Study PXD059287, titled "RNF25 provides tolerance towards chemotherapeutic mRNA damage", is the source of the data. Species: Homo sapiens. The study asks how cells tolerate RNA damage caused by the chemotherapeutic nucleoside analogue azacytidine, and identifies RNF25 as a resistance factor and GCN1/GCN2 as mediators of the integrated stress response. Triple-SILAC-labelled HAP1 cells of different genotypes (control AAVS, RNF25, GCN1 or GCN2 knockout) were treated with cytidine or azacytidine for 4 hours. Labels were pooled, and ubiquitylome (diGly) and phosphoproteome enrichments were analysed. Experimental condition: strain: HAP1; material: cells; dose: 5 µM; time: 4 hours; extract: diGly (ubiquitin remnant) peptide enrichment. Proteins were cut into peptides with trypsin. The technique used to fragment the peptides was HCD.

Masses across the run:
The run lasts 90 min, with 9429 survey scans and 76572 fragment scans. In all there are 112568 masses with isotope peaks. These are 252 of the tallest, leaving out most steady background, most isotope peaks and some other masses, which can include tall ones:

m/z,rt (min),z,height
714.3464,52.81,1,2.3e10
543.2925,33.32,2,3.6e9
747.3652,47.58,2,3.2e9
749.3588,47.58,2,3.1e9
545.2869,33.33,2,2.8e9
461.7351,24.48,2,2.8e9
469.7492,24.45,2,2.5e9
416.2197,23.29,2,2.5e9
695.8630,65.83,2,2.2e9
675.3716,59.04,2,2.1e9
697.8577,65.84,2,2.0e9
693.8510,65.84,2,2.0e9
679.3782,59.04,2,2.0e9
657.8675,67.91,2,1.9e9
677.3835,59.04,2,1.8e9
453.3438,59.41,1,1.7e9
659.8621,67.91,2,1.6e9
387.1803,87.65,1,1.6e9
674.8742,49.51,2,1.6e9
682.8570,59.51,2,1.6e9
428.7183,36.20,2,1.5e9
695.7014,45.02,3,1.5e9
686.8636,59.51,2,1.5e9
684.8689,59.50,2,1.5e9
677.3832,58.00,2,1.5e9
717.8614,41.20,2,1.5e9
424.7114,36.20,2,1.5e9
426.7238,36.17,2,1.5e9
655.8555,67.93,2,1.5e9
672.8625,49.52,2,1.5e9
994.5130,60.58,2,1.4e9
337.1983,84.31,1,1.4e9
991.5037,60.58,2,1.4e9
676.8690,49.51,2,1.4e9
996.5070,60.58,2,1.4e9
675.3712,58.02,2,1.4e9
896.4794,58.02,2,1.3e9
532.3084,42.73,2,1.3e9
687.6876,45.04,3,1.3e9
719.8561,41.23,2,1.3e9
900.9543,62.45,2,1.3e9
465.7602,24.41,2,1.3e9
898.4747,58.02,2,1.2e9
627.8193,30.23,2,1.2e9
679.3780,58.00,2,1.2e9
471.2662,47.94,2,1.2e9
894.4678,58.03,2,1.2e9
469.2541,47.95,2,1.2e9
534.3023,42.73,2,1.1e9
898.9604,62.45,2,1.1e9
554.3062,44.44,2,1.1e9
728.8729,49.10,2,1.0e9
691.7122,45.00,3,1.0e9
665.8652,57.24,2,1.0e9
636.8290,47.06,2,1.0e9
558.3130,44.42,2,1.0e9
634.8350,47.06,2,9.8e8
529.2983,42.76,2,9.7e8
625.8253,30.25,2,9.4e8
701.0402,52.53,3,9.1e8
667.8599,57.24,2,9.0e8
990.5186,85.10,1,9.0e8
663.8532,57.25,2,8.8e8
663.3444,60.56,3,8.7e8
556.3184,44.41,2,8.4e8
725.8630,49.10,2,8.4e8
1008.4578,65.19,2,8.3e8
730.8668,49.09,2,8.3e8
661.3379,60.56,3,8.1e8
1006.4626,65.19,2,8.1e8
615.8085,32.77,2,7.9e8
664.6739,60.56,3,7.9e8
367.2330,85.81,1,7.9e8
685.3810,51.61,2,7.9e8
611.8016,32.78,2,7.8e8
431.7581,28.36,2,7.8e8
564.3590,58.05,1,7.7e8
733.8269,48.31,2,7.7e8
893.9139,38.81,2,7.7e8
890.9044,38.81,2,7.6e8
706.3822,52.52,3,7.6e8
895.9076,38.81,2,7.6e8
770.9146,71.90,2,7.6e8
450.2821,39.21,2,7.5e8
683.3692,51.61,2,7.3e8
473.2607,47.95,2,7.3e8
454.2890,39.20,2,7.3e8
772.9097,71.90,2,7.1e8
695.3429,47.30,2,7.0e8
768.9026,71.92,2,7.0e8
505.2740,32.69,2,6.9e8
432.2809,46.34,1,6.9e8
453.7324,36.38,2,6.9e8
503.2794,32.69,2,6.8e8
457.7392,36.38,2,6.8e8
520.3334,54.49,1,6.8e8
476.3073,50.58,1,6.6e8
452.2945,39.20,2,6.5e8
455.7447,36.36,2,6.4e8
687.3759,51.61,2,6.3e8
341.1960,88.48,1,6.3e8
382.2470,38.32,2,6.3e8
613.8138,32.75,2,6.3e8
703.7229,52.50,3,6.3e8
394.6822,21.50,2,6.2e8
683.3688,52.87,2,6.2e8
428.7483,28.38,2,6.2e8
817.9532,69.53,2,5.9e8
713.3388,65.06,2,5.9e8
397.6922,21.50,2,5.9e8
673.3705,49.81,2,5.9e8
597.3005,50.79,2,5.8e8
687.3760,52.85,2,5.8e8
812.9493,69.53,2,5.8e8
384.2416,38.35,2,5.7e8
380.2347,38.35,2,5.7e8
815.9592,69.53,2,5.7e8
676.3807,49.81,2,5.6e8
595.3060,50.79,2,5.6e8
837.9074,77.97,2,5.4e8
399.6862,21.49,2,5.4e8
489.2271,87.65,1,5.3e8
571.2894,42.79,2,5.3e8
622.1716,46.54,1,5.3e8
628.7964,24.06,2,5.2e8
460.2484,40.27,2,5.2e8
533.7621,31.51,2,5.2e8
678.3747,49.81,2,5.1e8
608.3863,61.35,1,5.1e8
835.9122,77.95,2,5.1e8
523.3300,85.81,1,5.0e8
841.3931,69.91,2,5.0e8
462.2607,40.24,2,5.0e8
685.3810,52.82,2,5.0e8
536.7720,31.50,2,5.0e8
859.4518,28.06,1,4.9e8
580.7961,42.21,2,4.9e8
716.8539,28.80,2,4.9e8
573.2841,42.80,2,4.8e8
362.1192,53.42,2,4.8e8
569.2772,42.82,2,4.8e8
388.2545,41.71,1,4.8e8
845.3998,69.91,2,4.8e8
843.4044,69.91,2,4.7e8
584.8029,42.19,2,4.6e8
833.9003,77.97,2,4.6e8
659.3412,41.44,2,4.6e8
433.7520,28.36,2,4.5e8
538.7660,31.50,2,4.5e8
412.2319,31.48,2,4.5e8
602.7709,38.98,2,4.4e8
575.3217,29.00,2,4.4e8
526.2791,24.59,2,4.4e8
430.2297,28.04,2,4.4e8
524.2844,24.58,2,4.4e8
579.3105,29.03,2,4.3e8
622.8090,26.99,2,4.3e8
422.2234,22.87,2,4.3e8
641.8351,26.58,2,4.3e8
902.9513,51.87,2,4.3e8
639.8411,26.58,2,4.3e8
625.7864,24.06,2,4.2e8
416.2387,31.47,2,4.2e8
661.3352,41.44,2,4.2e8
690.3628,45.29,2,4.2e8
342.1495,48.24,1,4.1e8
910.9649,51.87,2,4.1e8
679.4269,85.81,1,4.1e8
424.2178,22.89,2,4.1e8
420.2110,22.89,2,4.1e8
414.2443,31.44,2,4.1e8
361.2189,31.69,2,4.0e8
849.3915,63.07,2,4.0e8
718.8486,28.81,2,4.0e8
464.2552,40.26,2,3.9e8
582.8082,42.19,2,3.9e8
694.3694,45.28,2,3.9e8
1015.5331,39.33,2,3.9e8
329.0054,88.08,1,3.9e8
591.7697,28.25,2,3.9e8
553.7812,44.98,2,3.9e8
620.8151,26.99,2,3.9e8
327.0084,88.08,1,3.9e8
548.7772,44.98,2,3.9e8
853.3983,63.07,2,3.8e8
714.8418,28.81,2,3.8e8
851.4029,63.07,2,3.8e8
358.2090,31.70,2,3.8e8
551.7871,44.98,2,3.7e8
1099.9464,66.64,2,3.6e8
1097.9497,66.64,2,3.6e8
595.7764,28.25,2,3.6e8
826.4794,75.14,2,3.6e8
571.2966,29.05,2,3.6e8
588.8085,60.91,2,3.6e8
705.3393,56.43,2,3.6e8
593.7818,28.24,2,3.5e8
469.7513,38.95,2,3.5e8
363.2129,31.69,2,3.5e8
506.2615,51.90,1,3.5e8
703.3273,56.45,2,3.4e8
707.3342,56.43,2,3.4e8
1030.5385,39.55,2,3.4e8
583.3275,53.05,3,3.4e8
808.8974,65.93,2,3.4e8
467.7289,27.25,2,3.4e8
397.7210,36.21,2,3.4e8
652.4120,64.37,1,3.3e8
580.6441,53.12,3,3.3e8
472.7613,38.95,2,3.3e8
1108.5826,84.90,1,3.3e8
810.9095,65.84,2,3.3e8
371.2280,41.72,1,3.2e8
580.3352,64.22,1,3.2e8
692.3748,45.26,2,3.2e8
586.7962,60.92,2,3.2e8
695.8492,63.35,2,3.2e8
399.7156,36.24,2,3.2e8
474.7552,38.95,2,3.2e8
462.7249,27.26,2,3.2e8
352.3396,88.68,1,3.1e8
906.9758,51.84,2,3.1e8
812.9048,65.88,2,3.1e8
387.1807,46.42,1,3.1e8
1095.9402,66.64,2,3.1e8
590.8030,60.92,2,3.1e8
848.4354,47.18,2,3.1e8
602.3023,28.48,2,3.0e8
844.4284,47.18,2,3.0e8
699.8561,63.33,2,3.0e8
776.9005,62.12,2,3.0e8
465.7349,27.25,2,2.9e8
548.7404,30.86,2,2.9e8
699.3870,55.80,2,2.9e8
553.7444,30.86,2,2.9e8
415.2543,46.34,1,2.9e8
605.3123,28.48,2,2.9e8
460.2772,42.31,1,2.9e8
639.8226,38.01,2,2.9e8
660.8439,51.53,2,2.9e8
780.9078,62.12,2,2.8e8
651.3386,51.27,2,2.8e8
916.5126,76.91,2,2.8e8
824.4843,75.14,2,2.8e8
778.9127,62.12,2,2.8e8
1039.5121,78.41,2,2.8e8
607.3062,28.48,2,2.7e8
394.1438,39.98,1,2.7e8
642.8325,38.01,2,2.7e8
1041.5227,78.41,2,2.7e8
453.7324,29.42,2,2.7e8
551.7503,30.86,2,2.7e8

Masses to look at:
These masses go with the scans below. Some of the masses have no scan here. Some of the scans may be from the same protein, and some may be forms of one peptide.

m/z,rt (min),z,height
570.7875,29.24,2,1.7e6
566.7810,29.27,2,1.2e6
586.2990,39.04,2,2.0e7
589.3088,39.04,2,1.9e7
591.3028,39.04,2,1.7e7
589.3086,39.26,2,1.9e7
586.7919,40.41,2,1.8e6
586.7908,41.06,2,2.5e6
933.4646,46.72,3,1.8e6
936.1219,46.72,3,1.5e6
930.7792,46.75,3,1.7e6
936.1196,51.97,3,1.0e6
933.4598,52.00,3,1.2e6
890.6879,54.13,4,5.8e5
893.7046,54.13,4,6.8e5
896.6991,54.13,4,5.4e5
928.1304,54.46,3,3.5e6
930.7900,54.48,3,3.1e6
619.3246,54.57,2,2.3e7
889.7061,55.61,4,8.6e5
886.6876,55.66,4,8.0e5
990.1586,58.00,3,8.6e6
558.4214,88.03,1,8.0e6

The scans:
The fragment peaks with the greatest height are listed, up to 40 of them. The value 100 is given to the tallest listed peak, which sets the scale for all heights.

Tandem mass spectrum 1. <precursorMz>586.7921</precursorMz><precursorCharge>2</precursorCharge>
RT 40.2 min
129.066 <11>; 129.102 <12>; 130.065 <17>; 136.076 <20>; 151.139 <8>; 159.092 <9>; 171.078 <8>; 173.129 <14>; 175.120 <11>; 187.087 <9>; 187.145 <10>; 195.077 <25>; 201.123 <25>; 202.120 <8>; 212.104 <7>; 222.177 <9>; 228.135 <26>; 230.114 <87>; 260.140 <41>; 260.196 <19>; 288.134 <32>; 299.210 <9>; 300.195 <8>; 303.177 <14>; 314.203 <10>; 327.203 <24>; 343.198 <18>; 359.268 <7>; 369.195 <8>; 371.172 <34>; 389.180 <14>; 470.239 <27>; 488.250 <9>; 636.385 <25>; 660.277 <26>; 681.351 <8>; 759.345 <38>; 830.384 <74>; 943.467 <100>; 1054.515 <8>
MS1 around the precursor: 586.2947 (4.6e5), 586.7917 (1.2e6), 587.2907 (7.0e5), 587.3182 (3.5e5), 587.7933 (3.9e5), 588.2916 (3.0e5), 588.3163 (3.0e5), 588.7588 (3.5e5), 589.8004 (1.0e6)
Sequence: TQLAVC[+125.0477]Q[+0.9840]QR, highly likely; or TQLAVC[+125.0477]QQ[+0.9840]R, less likely
Protein: Peptidyl-prolyl cis-trans isomerase FKBP4 (FKBP4, Q02790)
Annotated peaks, assuming the first: 175.120 y(1); 202.120 a(2); 212.104 b(2)-H2O; 230.114 b(2); 303.177 y(2); 343.198 b(3); 660.277 y(4); 759.345 y(5); 830.384 y(6); 943.467 y(7)

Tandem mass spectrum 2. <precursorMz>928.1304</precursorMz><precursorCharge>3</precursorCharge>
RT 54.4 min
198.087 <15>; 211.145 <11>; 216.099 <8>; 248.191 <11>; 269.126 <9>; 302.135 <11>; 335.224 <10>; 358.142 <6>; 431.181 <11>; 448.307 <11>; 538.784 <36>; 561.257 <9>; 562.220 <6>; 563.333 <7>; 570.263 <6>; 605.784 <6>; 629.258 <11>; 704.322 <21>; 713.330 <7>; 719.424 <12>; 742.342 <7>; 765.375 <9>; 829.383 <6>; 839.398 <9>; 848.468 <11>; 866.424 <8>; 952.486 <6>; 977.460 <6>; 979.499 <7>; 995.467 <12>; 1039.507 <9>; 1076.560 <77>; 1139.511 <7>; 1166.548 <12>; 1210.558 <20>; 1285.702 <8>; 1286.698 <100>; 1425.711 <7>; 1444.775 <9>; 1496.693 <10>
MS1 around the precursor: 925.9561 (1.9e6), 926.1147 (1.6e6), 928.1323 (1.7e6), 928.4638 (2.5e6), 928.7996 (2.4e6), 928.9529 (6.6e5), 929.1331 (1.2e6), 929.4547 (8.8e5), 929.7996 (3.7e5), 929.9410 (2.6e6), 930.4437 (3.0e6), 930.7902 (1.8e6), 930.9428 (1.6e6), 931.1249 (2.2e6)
Sequence: TAEEMK[+4.0251]ATESGAQSAPLPMEGVDISPK[+4.0251], almost certain
Protein: Peptidyl-prolyl cis-trans isomerase FKBP4 (FKBP4, Q02790)
Annotated peaks: 198.087 internal QS-H2O; 211.145 internal PL; 216.099 internal QS; 248.191 y(2); 302.135 b(3); 335.224 y(3); 358.142 internal PME; 431.181 b(4); 448.307 y(4); 538.784 y(10) 2+; 561.257 b(11)-H2O 2+; 562.220 b(5); 563.333 y(5); 570.263 b(11) 2+; 605.784 b(12) 2+; 629.258 internal PMEGVD; 704.322 b(14)-H2O 2+; 713.330 b(14) 2+; 719.424 y(7); 765.375 b(7); 848.468 y(8); 866.424 b(8); 977.460 b(9)-H2O; 995.467 b(9); 1076.560 y(10); 1139.511 b(11); 1210.558 b(12); 1286.698 y(12); 1444.775 y(14); 1496.693 b(15)

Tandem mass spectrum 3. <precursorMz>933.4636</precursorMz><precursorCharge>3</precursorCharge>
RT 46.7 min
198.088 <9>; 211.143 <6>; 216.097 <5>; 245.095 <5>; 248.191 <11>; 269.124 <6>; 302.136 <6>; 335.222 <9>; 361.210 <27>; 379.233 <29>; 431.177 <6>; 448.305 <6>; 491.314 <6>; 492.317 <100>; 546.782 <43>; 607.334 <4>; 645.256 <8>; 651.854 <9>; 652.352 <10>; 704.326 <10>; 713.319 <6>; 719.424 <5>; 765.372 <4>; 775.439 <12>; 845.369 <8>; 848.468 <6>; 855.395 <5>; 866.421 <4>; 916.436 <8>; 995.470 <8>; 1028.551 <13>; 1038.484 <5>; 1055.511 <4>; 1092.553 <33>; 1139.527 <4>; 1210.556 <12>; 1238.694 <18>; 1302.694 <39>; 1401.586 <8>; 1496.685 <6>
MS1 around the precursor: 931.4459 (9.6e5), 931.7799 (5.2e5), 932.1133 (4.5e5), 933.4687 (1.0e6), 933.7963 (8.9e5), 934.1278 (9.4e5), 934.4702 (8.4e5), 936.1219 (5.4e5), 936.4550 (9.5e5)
Relative to scan 2, the neutral mass is about 16.00 Da heavier. The peaks in common include scan 2's b(12), b(14) 2+, b(15), y(2), y(3), y(4), y(7) and y(8). Shifted by that mass, divided by the ion's charge: scan 2's y(10) to 1092.553, y(10) 2+ to 546.782, y(12) to 1302.694.
Sequence: TAEEMK[+4.0251]ATESGAQSAPLPM[+15.9949]EGVDISPK[+4.0251], almost certain
Protein: Peptidyl-prolyl cis-trans isomerase FKBP4 (FKBP4, Q02790)
Annotated peaks: 198.088 internal QS-H2O; 211.143 internal PL; 216.097 internal QS; 245.095 internal PM[+15.9949]; 248.191 y(2); 302.136 b(3); 335.222 y(3); 379.233 internal APLP; 431.177 b(4); 448.305 y(4); 546.782 y(10) 2+; 645.256 internal PM[+15.9949]EGVD; 651.854 y(12) 2+; 652.352 y(12) 2+ 13C; 704.326 b(14)-H2O 2+; 713.319 b(14) 2+; 719.424 y(7); 765.372 b(7); 848.468 y(8); 866.421 b(8); 995.470 b(9); 1028.551 y(10)-CH4SO; 1092.553 y(10); 1139.527 b(11); 1210.556 b(12); 1238.694 y(12)-CH4SO; 1302.694 y(12); 1496.685 b(15)

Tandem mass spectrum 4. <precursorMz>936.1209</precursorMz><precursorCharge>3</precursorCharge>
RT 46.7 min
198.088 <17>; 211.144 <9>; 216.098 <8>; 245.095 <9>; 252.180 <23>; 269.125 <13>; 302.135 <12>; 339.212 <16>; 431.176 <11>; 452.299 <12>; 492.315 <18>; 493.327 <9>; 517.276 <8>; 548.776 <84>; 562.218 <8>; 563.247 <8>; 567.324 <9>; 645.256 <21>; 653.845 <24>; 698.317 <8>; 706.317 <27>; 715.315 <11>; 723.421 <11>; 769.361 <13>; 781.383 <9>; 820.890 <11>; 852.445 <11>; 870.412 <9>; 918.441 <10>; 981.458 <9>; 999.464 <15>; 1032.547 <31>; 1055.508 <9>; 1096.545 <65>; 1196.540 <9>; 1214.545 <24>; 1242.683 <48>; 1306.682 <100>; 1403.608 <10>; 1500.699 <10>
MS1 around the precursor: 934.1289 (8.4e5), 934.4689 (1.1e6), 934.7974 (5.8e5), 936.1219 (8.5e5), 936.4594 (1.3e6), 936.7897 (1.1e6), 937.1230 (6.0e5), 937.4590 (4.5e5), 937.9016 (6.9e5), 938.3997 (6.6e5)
Relative to scan 2, the neutral mass is about 23.97 Da heavier. The peaks in common include that scan's b(3), b(4) and b(5).
Sequence: TAEEMK[+8.0142]ATESGAQSAPLPM[+15.9949]EGVDISPK[+8.0142], almost certain
Protein: Peptidyl-prolyl cis-trans isomerase FKBP4 (FKBP4, Q02790)
Annotated peaks: 198.088 internal QS-H2O; 211.144 internal PL; 216.098 internal QS; 245.095 internal PM[+15.9949]; 252.180 y(2); 302.135 b(3); 339.212 y(3); 431.176 b(4); 452.299 y(4); 548.776 y(10) 2+; 562.218 b(5); 563.247 b(11)-H2O 2+; 567.324 y(5); 645.256 internal PM[+15.9949]EGVD; 653.845 y(12) 2+; 706.317 b(14)-H2O 2+; 715.315 b(14) 2+; 723.421 y(7); 769.361 b(7); 870.412 b(8); 999.464 b(9); 1032.547 y(10)-CH4SO; 1096.545 y(10); 1196.540 b(12)-H2O; 1214.545 b(12); 1242.683 y(12)-CH4SO; 1306.682 y(12)

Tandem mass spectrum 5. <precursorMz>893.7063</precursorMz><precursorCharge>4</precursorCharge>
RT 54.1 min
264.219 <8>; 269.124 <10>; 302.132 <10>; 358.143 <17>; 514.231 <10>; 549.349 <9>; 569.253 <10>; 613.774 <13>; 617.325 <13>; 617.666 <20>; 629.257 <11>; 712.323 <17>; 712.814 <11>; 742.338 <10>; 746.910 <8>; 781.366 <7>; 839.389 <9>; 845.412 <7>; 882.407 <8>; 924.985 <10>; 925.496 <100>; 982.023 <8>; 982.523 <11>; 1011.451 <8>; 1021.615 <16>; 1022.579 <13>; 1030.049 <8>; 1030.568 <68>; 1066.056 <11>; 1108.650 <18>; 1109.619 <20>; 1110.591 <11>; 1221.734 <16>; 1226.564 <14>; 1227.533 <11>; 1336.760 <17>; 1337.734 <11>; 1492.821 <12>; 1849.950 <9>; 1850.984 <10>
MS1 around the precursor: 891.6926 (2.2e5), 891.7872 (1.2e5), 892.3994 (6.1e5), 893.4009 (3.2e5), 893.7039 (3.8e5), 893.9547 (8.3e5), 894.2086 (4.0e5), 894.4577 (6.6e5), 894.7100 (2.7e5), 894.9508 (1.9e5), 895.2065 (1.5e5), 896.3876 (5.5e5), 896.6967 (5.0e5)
Relative to scan 3, the neutral mass is about 773.43 Da heavier. Shared peaks include scan 3's b(3). Moved by the same mass: scan 3's y(2) to 1021.615 (y(9) here), y(3) to 1108.650 (y(10) here), y(4) to 1221.734 (y(11) here), y(7) to 1492.821 (y(14) here).
Sequence: TAEEM[+15.9949]K[+4.0251]ATESGAQSAPLPMEGVDISPK[+4.0251]QDEGVLK[+4.0251], highly likely
Protein: Peptidyl-prolyl cis-trans isomerase FKBP4 (FKBP4, Q02790)
Annotated peaks: 264.219 y(2); 302.132 b(3); 358.143 internal PME; 514.231 internal PMEGV; 549.349 y(5); 569.253 b(11)-H2O 2+; 613.774 b(12) 2+; 617.325 y(17) 3+; 617.666 y(17) 3+ 13C; 629.257 internal PMEGVD; 712.323 b(14)-H2O 2+; 712.814 b(14)-NH3 2+; 746.910 y(14) 2+; 781.366 b(7); 882.407 b(8); 925.496 y(17) 2+; 982.023 y(18) 2+; 982.523 y(18) 2+ 13C; 1011.451 b(9); 1021.615 y(9); 1030.568 y(19) 2+; 1066.056 y(20) 2+; 1108.650 y(10); 1109.619 y(21) 2+; 1221.734 y(11); 1226.564 b(12); 1336.760 y(12); 1492.821 y(14); 1849.950 y(17)

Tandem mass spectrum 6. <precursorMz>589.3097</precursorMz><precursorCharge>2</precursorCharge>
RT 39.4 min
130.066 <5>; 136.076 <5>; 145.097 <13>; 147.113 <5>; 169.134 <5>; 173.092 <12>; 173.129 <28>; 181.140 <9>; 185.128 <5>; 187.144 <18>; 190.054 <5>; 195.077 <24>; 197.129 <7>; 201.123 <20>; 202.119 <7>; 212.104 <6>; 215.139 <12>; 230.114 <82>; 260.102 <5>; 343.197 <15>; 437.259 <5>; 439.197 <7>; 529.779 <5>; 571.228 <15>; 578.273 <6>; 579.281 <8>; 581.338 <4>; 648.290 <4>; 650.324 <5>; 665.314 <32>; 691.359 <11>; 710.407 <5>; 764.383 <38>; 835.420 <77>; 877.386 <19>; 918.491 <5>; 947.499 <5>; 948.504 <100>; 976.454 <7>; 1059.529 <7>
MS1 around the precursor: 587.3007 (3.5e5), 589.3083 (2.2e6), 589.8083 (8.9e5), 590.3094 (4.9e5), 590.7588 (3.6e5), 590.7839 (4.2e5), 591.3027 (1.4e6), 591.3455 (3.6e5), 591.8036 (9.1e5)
Against scan 1, the neutral mass is about 5.04 Da heavier. The peaks in common include scan 1's b(2) and b(3). Moved by the same mass: that scan's y(4) to 665.314, y(5) to 764.383, y(6) to 835.420, y(7) to 948.504.
Sequence: TQLAVC[+125.0477]QQR[+6.0201], highly likely
Protein: Peptidyl-prolyl cis-trans isomerase FKBP4 (FKBP4, Q02790)
Annotated peaks: 181.140 y(1); 185.128 internal LA; 202.119 a(2); 212.104 b(2)-H2O; 230.114 b(2); 343.197 b(3); 437.259 y(3); 648.290 y(4)-NH3; 665.314 y(4); 764.383 y(5); 835.420 y(6); 948.504 y(7); 1059.529 y(8)-NH3

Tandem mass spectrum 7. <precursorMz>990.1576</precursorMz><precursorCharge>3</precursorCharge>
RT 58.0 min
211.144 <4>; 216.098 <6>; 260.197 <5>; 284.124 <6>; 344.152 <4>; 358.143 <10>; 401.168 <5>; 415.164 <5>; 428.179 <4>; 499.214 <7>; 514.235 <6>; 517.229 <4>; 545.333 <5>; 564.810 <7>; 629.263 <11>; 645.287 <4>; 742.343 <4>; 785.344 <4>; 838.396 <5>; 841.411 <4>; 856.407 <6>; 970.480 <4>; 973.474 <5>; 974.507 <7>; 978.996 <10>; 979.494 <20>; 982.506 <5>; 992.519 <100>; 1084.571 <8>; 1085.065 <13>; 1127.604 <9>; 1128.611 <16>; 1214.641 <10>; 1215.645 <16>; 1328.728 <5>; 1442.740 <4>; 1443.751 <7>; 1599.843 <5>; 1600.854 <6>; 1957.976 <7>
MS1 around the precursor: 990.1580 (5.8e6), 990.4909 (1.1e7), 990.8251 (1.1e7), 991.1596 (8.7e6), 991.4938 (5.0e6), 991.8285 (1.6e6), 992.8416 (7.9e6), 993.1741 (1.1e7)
Sequence: ATESGAQSAPLPMEGVDISPK[+114.0429]QDEGVLK, highly likely
Protein: Peptidyl-prolyl cis-trans isomerase FKBP4 (FKBP4, Q02790)
Annotated peaks: 260.197 y(2); 284.124 b(3)-H2O; 428.179 b(5)-H2O; 499.214 b(6)-H2O; 517.229 b(6); 545.333 y(5); 645.287 b(7); 785.344 b(9)-H2O; 1127.604 y(9); 1214.641 y(10); 1442.740 y(12); 1443.751 y(12) 13C

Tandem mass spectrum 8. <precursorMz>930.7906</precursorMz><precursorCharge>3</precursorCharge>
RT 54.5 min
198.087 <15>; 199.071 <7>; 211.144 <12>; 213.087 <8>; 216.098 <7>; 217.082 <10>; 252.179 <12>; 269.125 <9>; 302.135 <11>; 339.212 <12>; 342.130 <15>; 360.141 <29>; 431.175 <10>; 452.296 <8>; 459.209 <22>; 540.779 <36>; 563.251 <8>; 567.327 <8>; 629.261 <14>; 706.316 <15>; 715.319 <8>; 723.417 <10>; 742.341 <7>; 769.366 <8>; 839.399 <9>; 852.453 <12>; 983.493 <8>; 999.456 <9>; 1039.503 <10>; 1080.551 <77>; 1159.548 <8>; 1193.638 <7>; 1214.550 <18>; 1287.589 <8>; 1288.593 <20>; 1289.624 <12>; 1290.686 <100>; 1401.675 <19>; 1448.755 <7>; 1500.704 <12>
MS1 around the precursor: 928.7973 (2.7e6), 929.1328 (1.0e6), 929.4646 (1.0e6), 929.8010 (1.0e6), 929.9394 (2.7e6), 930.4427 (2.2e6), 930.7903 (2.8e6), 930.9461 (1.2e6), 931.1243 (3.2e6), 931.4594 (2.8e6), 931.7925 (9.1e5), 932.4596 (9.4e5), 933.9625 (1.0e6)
Compared with scan 4, this peptide measures about 15.99 Da lighter. Shared peaks include that scan's b(9), b(12), b(14) 2+, y(2), y(3), y(4), y(5) and y(7). Shifted by that mass, divided by the ion's charge: that scan's y(10) to 1080.551, y(10) 2+ to 540.779, y(12) to 1290.686.
Sequence: TAEEMK[+8.0142]ATESGAQSAPLPMEGVDISPK[+8.0142], almost certain
Protein: Peptidyl-prolyl cis-trans isomerase FKBP4 (FKBP4, Q02790)
Annotated peaks: 198.087 internal QS-H2O; 199.071 internal ES-H2O; 211.144 internal PL; 216.098 internal QS; 217.082 internal ES; 252.179 y(2); 302.135 b(3); 339.212 y(3); 431.175 b(4); 452.296 y(4); 540.779 y(10) 2+; 563.251 b(11)-H2O 2+; 567.327 y(5); 629.261 internal PMEGVD; 706.316 b(14)-H2O 2+; 715.319 b(14) 2+; 723.417 y(7); 769.366 b(7); 852.453 y(8); 983.493 y(9); 999.456 b(9); 1080.551 y(10); 1193.638 y(11); 1214.550 b(12); 1290.686 y(12); 1448.755 y(14)

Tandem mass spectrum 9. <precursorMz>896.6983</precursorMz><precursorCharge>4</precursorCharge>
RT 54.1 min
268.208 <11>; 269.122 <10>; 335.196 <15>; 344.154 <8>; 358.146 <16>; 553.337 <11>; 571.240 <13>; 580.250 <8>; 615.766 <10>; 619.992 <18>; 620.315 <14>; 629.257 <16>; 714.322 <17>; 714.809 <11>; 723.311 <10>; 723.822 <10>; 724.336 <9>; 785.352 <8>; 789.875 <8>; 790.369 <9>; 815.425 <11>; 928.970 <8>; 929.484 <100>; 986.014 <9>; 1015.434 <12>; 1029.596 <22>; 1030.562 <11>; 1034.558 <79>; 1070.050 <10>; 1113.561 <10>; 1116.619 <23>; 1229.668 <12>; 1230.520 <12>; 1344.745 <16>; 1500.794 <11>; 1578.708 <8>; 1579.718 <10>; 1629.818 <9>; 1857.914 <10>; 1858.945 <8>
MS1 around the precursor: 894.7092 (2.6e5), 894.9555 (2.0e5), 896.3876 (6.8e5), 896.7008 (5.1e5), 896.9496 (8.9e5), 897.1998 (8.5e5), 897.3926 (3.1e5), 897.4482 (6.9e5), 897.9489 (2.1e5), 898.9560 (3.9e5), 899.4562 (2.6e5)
Relative to scan 4, this peptide measures about 777.42 Da heavier. Shifted by that mass: that scan's y(2) to 1029.596 (y(9) here), y(3) to 1116.619 (y(10) here), y(5) to 1344.745 (y(12) here).
Sequence: TAEEM[+15.9949]K[+8.0142]ATESGAQSAPLPMEGVDISPK[+8.0142]QDEGVLK[+8.0142], highly likely
Protein: Peptidyl-prolyl cis-trans isomerase FKBP4 (FKBP4, Q02790)
Annotated peaks: 268.208 y(2); 344.154 internal SGAQ; 553.337 y(5); 571.240 b(11)-H2O 2+; 580.250 b(11) 2+; 615.766 b(12) 2+; 619.992 y(17) 3+; 629.257 internal PMEGVD; 714.322 b(6); 714.809 b(14)-NH3 2+; 723.311 b(14) 2+; 785.352 b(7); 815.425 y(15) 2+; 929.484 y(17) 2+; 986.014 y(18) 2+; 1015.434 b(9); 1029.596 y(9); 1034.558 y(19) 2+; 1070.050 y(20) 2+; 1113.561 y(21) 2+; 1116.619 y(10); 1230.520 b(12); 1344.745 y(12); 1500.794 y(14); 1857.914 y(17)

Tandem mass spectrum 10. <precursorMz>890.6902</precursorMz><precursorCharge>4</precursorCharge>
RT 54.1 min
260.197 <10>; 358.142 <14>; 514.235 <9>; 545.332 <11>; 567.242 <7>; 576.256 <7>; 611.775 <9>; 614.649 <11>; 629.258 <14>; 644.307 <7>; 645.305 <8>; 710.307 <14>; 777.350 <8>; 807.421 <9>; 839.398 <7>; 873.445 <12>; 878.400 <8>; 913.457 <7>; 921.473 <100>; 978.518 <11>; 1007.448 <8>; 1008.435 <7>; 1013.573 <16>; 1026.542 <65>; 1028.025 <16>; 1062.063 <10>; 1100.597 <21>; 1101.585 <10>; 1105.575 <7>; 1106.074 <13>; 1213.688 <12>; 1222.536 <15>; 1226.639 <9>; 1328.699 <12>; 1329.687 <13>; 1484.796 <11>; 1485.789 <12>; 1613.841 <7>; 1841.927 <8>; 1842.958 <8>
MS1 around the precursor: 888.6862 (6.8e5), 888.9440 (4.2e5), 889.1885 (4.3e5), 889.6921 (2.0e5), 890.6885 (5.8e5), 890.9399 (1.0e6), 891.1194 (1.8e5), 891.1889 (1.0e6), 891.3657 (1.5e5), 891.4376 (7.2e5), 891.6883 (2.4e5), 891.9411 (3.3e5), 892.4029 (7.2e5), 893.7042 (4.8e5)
Sequence: TAEEM[+15.9949]KATESGAQSAPLPMEGVDISPKQDEGVLK, almost certain
Protein: Peptidyl-prolyl cis-trans isomerase FKBP4 (FKBP4, Q02790)
Annotated peaks: 260.197 y(2); 358.142 internal PME; 514.235 internal PMEGV; 545.332 y(5); 567.242 b(11)-H2O 2+; 576.256 b(11) 2+; 611.775 b(12) 2+; 614.649 y(17) 3+; 629.258 internal PMEGVD; 710.307 b(14)-H2O 2+; 777.350 b(7); 807.421 y(15) 2+; 878.400 b(8); 921.473 y(17) 2+; 1007.448 b(9); 1013.573 y(9); 1026.542 y(19) 2+; 1062.063 y(20) 2+; 1100.597 y(10); 1105.575 y(21) 2+; 1106.074 y(21) 2+ 13C; 1213.688 y(11); 1222.536 b(12); 1328.699 y(12); 1484.796 y(14); 1485.789 y(14) 13C; 1613.841 y(15); 1841.927 y(17)

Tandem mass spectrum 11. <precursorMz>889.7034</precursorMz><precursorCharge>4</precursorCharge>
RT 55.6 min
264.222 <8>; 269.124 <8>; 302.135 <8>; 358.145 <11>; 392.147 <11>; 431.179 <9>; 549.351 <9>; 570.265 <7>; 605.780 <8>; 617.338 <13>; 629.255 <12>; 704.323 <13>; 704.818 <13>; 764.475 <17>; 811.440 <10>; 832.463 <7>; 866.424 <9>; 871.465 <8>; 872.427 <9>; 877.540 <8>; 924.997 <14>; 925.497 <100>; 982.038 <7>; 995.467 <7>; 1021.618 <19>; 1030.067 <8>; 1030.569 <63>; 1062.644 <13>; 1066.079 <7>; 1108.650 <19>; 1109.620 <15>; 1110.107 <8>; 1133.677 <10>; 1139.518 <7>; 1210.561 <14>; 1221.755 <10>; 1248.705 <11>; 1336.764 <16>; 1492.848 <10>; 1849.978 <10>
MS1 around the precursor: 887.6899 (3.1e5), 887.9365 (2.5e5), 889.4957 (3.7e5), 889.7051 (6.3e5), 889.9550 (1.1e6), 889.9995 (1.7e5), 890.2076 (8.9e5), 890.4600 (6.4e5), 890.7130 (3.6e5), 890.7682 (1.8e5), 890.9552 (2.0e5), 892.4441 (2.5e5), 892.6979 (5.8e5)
Relative to scan 5, the neutral mass is about 16.01 Da lighter. Shared peaks include that scan's y(12), y(14), y(17), y(17) 2+, y(17) 3+, y(18) 2+, y(19) 2+ and y(20) 2+. Moved by the same mass, divided by the ion's charge: scan 5's b(12) to 1210.561, b(12) 2+ to 605.780.
Sequence: TAEEMK[+4.0251]ATESGAQSAPLPMEGVDISPK[+4.0251]QDEGVLK[+4.0251], almost certain
Protein: Peptidyl-prolyl cis-trans isomerase FKBP4 (FKBP4, Q02790)
Annotated peaks: 264.222 y(2); 302.135 b(3); 358.145 internal PME; 431.179 b(4); 549.351 y(5); 570.265 b(11) 2+; 605.780 b(12) 2+; 617.338 y(17) 3+; 704.323 b(14)-H2O 2+; 704.818 b(14)-NH3 2+; 811.440 y(15) 2+; 866.424 b(8); 925.497 y(17) 2+; 982.038 y(18) 2+; 995.467 b(9); 1021.618 y(9); 1030.569 y(19) 2+; 1066.079 y(20) 2+; 1108.650 y(10); 1139.518 b(11); 1210.561 b(12); 1336.764 y(12); 1492.848 y(14); 1849.978 y(17)

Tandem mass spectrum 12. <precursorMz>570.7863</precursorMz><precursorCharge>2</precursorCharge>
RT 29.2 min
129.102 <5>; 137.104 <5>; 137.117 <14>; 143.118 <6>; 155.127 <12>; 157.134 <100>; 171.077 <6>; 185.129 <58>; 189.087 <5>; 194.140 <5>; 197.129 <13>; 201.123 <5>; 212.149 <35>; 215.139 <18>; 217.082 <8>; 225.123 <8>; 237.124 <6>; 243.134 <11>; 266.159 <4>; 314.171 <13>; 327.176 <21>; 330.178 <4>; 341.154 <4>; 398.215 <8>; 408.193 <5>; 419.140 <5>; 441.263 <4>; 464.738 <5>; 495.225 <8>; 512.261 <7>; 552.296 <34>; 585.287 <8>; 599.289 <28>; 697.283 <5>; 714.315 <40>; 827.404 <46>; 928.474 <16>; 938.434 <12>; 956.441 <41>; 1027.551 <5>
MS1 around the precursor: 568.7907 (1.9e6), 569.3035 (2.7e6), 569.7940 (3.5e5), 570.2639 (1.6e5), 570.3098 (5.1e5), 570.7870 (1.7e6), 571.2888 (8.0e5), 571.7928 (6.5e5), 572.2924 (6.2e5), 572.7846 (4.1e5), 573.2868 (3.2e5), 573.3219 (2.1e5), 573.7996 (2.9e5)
Sequence: ALELDSNNEK[+8.0142], almost certain
Protein: Peptidyl-prolyl cis-trans isomerase FKBP4 (FKBP4, Q02790)
Annotated peaks: 137.117 y(1)-H2O; 155.127 y(1); 157.134 a(2); 185.129 b(2); 215.139 internal LE-CO; 225.123 internal LE-H2O; 243.134 internal LE; 266.159 y(2)-H2O; 314.171 b(3); 398.215 y(3); 495.225 y(4)-NH3; 512.261 y(4); 599.289 y(5); 697.283 y(6)-NH3; 714.315 y(6); 827.404 y(7); 938.434 y(8)-H2O; 956.441 y(8)

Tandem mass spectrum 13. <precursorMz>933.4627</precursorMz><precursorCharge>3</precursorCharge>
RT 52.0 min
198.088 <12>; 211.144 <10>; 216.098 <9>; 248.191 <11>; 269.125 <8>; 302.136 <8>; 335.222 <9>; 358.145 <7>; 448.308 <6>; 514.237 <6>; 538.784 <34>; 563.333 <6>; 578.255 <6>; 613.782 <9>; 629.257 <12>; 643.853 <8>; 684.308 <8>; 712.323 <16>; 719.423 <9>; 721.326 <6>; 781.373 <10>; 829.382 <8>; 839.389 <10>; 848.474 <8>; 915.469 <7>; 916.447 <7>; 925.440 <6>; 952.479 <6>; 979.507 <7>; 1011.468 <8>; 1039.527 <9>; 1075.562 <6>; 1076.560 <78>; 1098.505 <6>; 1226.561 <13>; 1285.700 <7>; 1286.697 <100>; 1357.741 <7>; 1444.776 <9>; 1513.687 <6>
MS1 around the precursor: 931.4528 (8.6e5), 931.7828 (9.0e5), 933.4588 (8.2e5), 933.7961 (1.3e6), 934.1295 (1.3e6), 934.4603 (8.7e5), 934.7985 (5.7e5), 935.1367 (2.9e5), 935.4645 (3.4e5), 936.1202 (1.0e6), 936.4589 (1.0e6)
Same precursor as scan 3, but 5 min later. A modification may sit on another residue here, which would move the fragments between the two sites. Shared peaks include that scan's b(3), y(2), y(3), y(4), y(7) and y(8).
Sequence: TAEEM[+15.9949]K[+4.0251]ATESGAQSAPLPMEGVDISPK[+4.0251], almost certain
Protein: Peptidyl-prolyl cis-trans isomerase FKBP4 (FKBP4, Q02790)
Annotated peaks: 198.088 internal QS-H2O; 211.144 internal PL; 216.098 internal QS; 248.191 y(2); 302.136 b(3); 335.222 y(3); 358.145 internal PME; 448.308 y(4); 514.237 internal PMEGV; 538.784 y(10) 2+; 563.333 y(5); 578.255 b(11) 2+; 613.782 b(12) 2+; 629.257 internal PMEGVD; 643.853 y(12) 2+; 712.323 b(14)-H2O 2+; 719.423 y(7); 721.326 b(14) 2+; 781.373 b(7); 848.474 y(8); 979.507 y(9); 1011.468 b(9); 1076.560 y(10); 1098.505 b(10); 1226.561 b(12); 1286.697 y(12); 1357.741 y(13); 1444.776 y(14)

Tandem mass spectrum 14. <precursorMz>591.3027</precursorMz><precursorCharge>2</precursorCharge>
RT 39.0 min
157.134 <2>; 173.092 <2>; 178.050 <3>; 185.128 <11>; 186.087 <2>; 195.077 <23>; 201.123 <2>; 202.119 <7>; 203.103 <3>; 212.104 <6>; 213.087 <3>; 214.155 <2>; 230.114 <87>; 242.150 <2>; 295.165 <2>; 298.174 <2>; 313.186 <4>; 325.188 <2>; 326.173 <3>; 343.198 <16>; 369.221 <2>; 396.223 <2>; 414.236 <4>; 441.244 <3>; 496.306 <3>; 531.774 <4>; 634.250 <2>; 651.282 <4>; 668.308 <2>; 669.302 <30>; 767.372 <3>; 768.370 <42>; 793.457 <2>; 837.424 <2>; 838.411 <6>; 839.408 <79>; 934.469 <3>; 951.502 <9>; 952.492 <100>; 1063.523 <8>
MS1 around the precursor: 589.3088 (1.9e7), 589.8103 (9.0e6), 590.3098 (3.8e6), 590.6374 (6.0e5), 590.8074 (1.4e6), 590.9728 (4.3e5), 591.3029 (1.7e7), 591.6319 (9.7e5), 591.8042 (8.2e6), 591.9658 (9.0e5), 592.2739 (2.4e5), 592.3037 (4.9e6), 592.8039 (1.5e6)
Against scan 6, this peptide measures about 3.99 Da heavier. Shared peaks include scan 6's b(2) and b(3). Shifted by that mass: scan 6's y(1) to 185.128, y(3) to 441.244, y(4) to 669.302, y(5) to 768.370, y(6) to 839.408.
Sequence: TQLAVC[+125.0477]QQR[+10.0083], highly likely
Protein: Peptidyl-prolyl cis-trans isomerase FKBP4 (FKBP4, Q02790)
Annotated peaks: 185.128 y(1); 202.119 a(2); 212.104 b(2)-H2O; 213.087 b(2)-NH3; 214.155 internal QL-CO; 230.114 b(2); 242.150 internal QL; 313.186 y(2); 325.188 b(3)-H2O; 326.173 b(3)-NH3; 343.198 b(3); 396.223 b(4)-H2O; 414.236 b(4); 441.244 y(3); 669.302 y(4); 768.370 y(5); 839.408 y(6); 952.492 y(7); 1063.523 y(8)-NH3

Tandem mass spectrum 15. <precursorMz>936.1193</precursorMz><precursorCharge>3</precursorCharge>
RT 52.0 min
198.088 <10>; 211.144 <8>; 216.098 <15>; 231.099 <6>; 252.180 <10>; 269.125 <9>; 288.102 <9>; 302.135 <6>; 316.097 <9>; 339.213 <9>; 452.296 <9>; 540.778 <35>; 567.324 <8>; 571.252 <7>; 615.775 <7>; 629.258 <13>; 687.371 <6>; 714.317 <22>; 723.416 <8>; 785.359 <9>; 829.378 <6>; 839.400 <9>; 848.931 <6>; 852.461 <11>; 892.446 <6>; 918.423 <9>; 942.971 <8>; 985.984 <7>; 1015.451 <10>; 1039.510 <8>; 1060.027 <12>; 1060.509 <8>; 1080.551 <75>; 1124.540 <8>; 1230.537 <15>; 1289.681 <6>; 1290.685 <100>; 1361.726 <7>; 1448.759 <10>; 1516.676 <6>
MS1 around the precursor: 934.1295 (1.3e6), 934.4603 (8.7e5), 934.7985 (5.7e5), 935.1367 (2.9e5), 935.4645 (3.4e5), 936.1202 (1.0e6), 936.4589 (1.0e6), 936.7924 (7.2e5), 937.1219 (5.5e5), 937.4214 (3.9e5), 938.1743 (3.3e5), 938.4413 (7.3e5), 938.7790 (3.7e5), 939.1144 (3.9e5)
Same precursor as scan 4, but 5 min later. A modification may sit on another residue here, which would move the fragments between the two sites. Recurring here: scan 4's b(3), y(2), y(3), y(4), y(5) and y(7).
Sequence: TAEEM[+15.9949]K[+8.0142]ATESGAQSAPLPMEGVDISPK[+8.0142], almost certain
Protein: Peptidyl-prolyl cis-trans isomerase FKBP4 (FKBP4, Q02790)
Annotated peaks: 198.088 internal QS-H2O; 211.144 internal PL; 216.098 internal QS; 231.099 internal TE; 252.180 y(2); 302.135 b(3); 339.213 y(3); 452.296 y(4); 540.778 y(10) 2+; 567.324 y(5); 571.252 b(11)-H2O 2+; 615.775 b(12) 2+; 629.258 internal PMEGVD; 714.317 b(6); 723.416 y(7); 785.359 b(7); 852.461 y(8); 1015.451 b(9); 1080.551 y(10); 1230.537 b(12); 1290.685 y(12); 1361.726 y(13); 1448.759 y(14); 1516.676 b(15)

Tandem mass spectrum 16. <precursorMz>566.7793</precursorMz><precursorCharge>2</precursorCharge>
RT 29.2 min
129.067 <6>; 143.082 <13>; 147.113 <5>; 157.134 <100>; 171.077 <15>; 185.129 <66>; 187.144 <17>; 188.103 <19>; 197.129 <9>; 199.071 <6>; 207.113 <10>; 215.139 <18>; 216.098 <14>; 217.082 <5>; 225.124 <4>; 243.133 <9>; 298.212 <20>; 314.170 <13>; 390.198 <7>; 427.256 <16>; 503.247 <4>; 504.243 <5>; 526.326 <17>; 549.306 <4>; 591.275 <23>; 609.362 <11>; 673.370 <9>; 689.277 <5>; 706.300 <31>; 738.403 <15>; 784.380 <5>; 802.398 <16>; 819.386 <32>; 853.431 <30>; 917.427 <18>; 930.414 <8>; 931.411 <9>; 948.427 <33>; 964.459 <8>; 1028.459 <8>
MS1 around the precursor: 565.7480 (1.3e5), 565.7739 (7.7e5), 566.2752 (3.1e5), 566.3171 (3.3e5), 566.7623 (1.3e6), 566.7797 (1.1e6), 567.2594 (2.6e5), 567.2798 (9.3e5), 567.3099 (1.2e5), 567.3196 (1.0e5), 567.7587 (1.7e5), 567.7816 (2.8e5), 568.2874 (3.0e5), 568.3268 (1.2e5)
Against scan 12, this peptide measures about 8.01 Da lighter. Shared peaks include that scan's b(2) and b(3). Shifted by that mass: scan 12's y(1) to 147.113, y(3) to 390.198, y(4) to 504.243, y(5) to 591.275, y(6) to 706.300.
Sequence: ALELDSNNEK, almost certain
Protein: Peptidyl-prolyl cis-trans isomerase FKBP4 (FKBP4, Q02790)
Annotated peaks: 147.113 y(1); 157.134 a(2); 185.129 b(2); 215.139 internal LE-CO; 225.124 internal LE-H2O; 243.133 internal LE; 314.170 b(3); 390.198 y(3); 427.256 b(4); 504.243 y(4); 591.275 y(5); 689.277 y(6)-NH3; 706.300 y(6); 819.386 y(7); 930.414 y(8)-H2O; 931.411 y(8)-H2O 13C; 948.427 y(8)

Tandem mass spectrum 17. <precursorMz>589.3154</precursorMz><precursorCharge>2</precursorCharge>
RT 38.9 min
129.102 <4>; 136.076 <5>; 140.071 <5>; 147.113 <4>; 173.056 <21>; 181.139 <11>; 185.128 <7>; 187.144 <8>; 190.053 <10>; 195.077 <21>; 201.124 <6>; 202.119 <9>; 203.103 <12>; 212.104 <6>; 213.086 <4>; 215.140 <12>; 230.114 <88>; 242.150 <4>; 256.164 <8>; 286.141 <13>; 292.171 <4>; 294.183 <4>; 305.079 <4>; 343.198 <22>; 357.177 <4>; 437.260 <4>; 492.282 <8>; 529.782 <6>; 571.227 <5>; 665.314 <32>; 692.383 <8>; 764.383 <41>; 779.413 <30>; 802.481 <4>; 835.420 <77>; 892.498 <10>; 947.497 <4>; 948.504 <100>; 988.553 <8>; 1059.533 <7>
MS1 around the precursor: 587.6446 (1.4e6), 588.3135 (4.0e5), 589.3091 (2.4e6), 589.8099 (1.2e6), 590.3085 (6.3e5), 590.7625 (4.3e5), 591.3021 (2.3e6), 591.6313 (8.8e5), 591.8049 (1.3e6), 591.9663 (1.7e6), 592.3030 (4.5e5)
The same precursor as scan 6 and at about the same time. The peaks in common include that scan's b(2), b(3), y(1), y(3), y(4), y(5), y(6) and y(7).
Sequence: TQLAVC[+125.0477]QQR[+6.0201], more likely than not
Protein: Peptidyl-prolyl cis-trans isomerase FKBP4 (FKBP4, Q02790), if the peptide is right
Annotated peaks: 181.139 y(1); 185.128 internal LA; 202.119 a(2); 212.104 b(2)-H2O; 213.086 b(2)-NH3; 230.114 b(2); 242.150 internal QL; 292.171 y(2)-NH3; 343.198 b(3); 437.260 y(3); 665.314 y(4); 764.383 y(5); 835.420 y(6); 948.504 y(7); 1059.533 y(8)-NH3

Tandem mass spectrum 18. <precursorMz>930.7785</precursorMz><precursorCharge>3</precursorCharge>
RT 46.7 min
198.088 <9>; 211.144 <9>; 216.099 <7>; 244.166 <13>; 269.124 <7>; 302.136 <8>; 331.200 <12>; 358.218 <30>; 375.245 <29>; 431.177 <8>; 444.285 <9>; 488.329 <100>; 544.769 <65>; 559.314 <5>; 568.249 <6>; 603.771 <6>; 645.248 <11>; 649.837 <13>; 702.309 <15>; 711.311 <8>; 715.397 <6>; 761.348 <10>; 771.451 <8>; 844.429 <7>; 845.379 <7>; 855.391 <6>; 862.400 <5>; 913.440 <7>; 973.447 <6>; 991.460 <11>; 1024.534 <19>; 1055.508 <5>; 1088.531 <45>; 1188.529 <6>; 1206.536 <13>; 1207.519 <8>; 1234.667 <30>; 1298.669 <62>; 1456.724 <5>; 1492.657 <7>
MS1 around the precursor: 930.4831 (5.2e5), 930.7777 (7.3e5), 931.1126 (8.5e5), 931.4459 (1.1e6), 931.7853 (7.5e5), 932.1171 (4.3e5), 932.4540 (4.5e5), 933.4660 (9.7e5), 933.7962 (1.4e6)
Sequence: TAEEMKATESGAQSAPLPM[+15.9949]EGVDISPK, almost certain
Protein: Peptidyl-prolyl cis-trans isomerase FKBP4 (FKBP4, Q02790)
Annotated peaks: 198.088 internal QS-H2O; 211.144 internal PL; 216.099 internal QS; 244.166 y(2); 302.136 b(3); 331.200 y(3); 431.177 b(4); 444.285 y(4); 544.769 y(10) 2+; 559.314 y(5); 568.249 b(11) 2+; 603.771 b(12) 2+; 649.837 y(12) 2+; 702.309 b(14)-H2O 2+; 711.311 b(14) 2+; 715.397 y(7); 761.348 b(7); 844.429 y(8); 845.379 b(8)-NH3; 862.400 b(8); 973.447 b(9)-H2O; 991.460 b(9); 1024.534 y(10)-CH4SO; 1088.531 y(10); 1188.529 b(12)-H2O; 1206.536 b(12); 1234.667 y(12)-CH4SO; 1298.669 y(12); 1456.724 y(14); 1492.657 b(15)

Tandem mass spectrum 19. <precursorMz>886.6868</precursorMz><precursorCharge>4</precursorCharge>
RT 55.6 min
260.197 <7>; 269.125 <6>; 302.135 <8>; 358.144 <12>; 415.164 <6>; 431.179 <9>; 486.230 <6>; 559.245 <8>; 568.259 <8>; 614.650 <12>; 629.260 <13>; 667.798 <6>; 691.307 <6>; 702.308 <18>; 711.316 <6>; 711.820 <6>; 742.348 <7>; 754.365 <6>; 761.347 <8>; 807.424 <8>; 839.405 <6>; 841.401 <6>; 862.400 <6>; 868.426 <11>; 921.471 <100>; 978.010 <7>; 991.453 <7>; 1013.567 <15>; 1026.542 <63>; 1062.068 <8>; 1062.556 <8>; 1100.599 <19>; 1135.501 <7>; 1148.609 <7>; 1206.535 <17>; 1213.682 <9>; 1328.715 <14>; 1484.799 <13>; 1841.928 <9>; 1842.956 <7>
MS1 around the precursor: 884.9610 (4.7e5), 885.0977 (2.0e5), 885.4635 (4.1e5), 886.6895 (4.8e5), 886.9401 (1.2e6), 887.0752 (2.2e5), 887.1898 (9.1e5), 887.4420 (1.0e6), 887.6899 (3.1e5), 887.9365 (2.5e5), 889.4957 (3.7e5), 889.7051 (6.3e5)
Compared with scan 10, the neutral mass is about 16.01 Da lighter. The peaks in common include that scan's y(12), y(14), y(15) 2+, y(17), y(17) 2+, y(17) 3+, y(19) 2+ and y(20) 2+. Moved by the same mass, divided by the ion's charge: scan 10's b(7) to 761.347, b(8) to 862.400, b(9) to 991.453, b(11) 2+ to 568.259, b(12) to 1206.535.
Sequence: TAEEMKATESGAQSAPLPMEGVDISPKQDEGVLK, almost certain
Protein: Peptidyl-prolyl cis-trans isomerase FKBP4 (FKBP4, Q02790)
Annotated peaks: 260.197 y(2); 302.135 b(3); 358.144 internal PME; 415.164 internal PMEG; 431.179 b(4); 559.245 b(11)-H2O 2+; 568.259 b(11) 2+; 614.650 y(17) 3+; 629.260 internal PMEGVD; 667.798 b(13) 2+; 702.308 b(14)-H2O 2+; 711.316 b(14) 2+; 711.820 b(14) 2+ 13C; 761.347 b(7); 807.424 y(15) 2+; 862.400 b(8); 921.471 y(17) 2+; 978.010 y(18) 2+; 991.453 b(9); 1013.567 y(9); 1026.542 y(19) 2+; 1062.068 y(20) 2+; 1100.599 y(10); 1135.501 b(11); 1206.535 b(12); 1213.682 y(11); 1328.715 y(12); 1484.799 y(14); 1841.928 y(17)

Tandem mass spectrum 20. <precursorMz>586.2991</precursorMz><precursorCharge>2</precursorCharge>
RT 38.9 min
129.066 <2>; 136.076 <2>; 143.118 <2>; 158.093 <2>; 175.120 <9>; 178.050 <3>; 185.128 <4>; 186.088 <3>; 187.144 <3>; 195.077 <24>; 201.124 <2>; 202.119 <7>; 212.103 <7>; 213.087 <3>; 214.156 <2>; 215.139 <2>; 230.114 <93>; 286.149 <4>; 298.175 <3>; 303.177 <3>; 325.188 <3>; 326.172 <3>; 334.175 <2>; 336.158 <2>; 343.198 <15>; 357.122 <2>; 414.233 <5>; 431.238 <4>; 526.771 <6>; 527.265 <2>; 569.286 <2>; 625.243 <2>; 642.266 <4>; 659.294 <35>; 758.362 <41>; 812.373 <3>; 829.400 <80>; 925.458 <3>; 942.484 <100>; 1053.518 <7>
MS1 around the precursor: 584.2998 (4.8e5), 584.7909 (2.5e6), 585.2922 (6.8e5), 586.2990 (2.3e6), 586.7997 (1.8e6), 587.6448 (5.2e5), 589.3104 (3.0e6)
Relative to scan 1, the neutral mass is about 0.99 Da lighter. Shared peaks include that scan's b(2), b(3), y(1) and y(2). Shifted by that mass: that scan's y(4) to 659.294, y(5) to 758.362, y(6) to 829.400, y(7) to 942.484.
Sequence: TQLAVC[+125.0477]QQR, highly likely
Protein: Peptidyl-prolyl cis-trans isomerase FKBP4 (FKBP4, Q02790)
Annotated peaks: 158.093 y(1)-NH3; 175.120 y(1); 185.128 internal LA; 202.119 a(2); 212.103 b(2)-H2O; 213.087 b(2)-NH3; 230.114 b(2); 286.149 y(2)-NH3; 303.177 y(2); 325.188 b(3)-H2O; 326.172 b(3)-NH3; 343.198 b(3); 357.122 internal C[+125.0477]Q; 414.233 b(4); 431.238 y(3); 527.265 y(8)-NH3 2+; 642.266 y(4)-NH3; 659.294 y(4); 758.362 y(5); 812.373 y(6)-NH3; 829.400 y(6); 925.458 y(7)-NH3; 942.484 y(7); 1053.518 y(8)-NH3

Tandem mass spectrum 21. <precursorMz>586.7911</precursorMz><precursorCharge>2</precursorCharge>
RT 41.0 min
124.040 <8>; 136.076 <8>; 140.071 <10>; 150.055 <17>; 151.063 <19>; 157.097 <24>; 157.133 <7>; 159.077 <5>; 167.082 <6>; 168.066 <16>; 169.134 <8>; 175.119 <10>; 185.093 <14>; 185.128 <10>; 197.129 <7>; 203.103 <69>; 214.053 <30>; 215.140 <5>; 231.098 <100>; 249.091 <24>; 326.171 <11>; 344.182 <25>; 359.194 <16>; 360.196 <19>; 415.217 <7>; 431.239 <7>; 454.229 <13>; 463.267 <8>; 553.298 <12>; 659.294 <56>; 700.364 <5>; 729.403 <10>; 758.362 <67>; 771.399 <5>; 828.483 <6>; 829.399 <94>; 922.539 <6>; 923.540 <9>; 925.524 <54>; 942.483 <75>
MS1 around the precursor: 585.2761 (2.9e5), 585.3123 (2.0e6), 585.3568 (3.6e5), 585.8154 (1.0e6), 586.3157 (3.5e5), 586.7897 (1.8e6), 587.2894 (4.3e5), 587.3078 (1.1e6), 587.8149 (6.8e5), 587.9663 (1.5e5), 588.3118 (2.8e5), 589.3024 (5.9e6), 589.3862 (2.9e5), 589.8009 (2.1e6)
Relative to scan 20, the neutral mass is about 0.98 Da heavier. Shared peaks include scan 20's y(1), y(3), y(4), y(5), y(6) and y(7). Moved by the same mass: that scan's b(2) to 231.098, b(3) to 344.182, b(4) to 415.217.
Sequence: TQ[+0.9840]LAVC[+125.0477]QQR, highly likely
Protein: Peptidyl-prolyl cis-trans isomerase FKBP4 (FKBP4, Q02790)
Annotated peaks: 157.133 internal LA-CO; 175.119 y(1); 185.128 internal LA; 203.103 a(2); 231.098 b(2); 326.171 b(3)-H2O; 344.182 b(3); 415.217 b(4); 431.239 y(3); 659.294 y(4); 758.362 y(5); 829.399 y(6); 942.483 y(7)

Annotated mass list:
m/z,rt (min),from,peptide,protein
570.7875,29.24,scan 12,ALELDSNNEK[+8.0142],FKBP4
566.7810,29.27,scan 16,ALELDSNNEK,FKBP4
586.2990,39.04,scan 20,TQLAVC[+125.0477]QQR,FKBP4
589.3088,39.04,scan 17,TQLAVC[+125.0477]QQR[+6.0201] (uncertain),"FKBP4, if the peptide is right"
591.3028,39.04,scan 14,TQLAVC[+125.0477]QQR[+10.0083],FKBP4
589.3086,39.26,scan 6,TQLAVC[+125.0477]QQR[+6.0201],FKBP4
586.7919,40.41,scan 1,TQLAVC[+125.0477]Q[+0.9840]QR (site uncertain),FKBP4
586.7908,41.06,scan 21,TQ[+0.9840]LAVC[+125.0477]QQR,FKBP4
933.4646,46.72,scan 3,TAEEMK[+4.0251]ATESGAQSAPLPM[+15.9949]EGVDISPK[+4.0251],FKBP4
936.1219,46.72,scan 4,TAEEMK[+8.0142]ATESGAQSAPLPM[+15.9949]EGVDISPK[+8.0142],FKBP4
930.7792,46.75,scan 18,TAEEMKATESGAQSAPLPM[+15.9949]EGVDISPK,FKBP4
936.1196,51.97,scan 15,TAEEM[+15.9949]K[+8.0142]ATESGAQSAPLPMEGVDISPK[+8.0142],FKBP4
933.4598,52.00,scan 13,TAEEM[+15.9949]K[+4.0251]ATESGAQSAPLPMEGVDISPK[+4.0251],FKBP4
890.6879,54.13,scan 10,TAEEM[+15.9949]KATESGAQSAPLPMEGVDISPKQDEGVLK,FKBP4
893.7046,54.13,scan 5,TAEEM[+15.9949]K[+4.0251]ATESGAQSAPLPMEGVDISPK[+4.0251]QDEGVLK[+4.0251],FKBP4
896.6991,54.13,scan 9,TAEEM[+15.9949]K[+8.0142]ATESGAQSAPLPMEGVDISPK[+8.0142]QDEGVLK[+8.0142],FKBP4
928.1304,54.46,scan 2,TAEEMK[+4.0251]ATESGAQSAPLPMEGVDISPK[+4.0251],FKBP4
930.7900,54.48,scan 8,TAEEMK[+8.0142]ATESGAQSAPLPMEGVDISPK[+8.0142],FKBP4
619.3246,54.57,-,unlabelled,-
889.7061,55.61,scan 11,TAEEMK[+4.0251]ATESGAQSAPLPMEGVDISPK[+4.0251]QDEGVLK[+4.0251],FKBP4
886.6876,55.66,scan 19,TAEEMKATESGAQSAPLPMEGVDISPKQDEGVLK,FKBP4
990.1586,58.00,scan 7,ATESGAQSAPLPMEGVDISPK[+114.0429]QDEGVLK,FKBP4
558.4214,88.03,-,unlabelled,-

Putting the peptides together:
- Scans 1, 2, 3, 4, 5, 6, 7, 8, 9, 10, 11, 12, 13, 14, 15, 16, 18, 19, 20 and 21: 5 peptides of Peptidyl-prolyl cis-trans isomerase FKBP4 (FKBP4, Q02790). These scans cover residues 2-35, 345-354 and 391-399 of its 459 residues. Scan 17 may belong here too.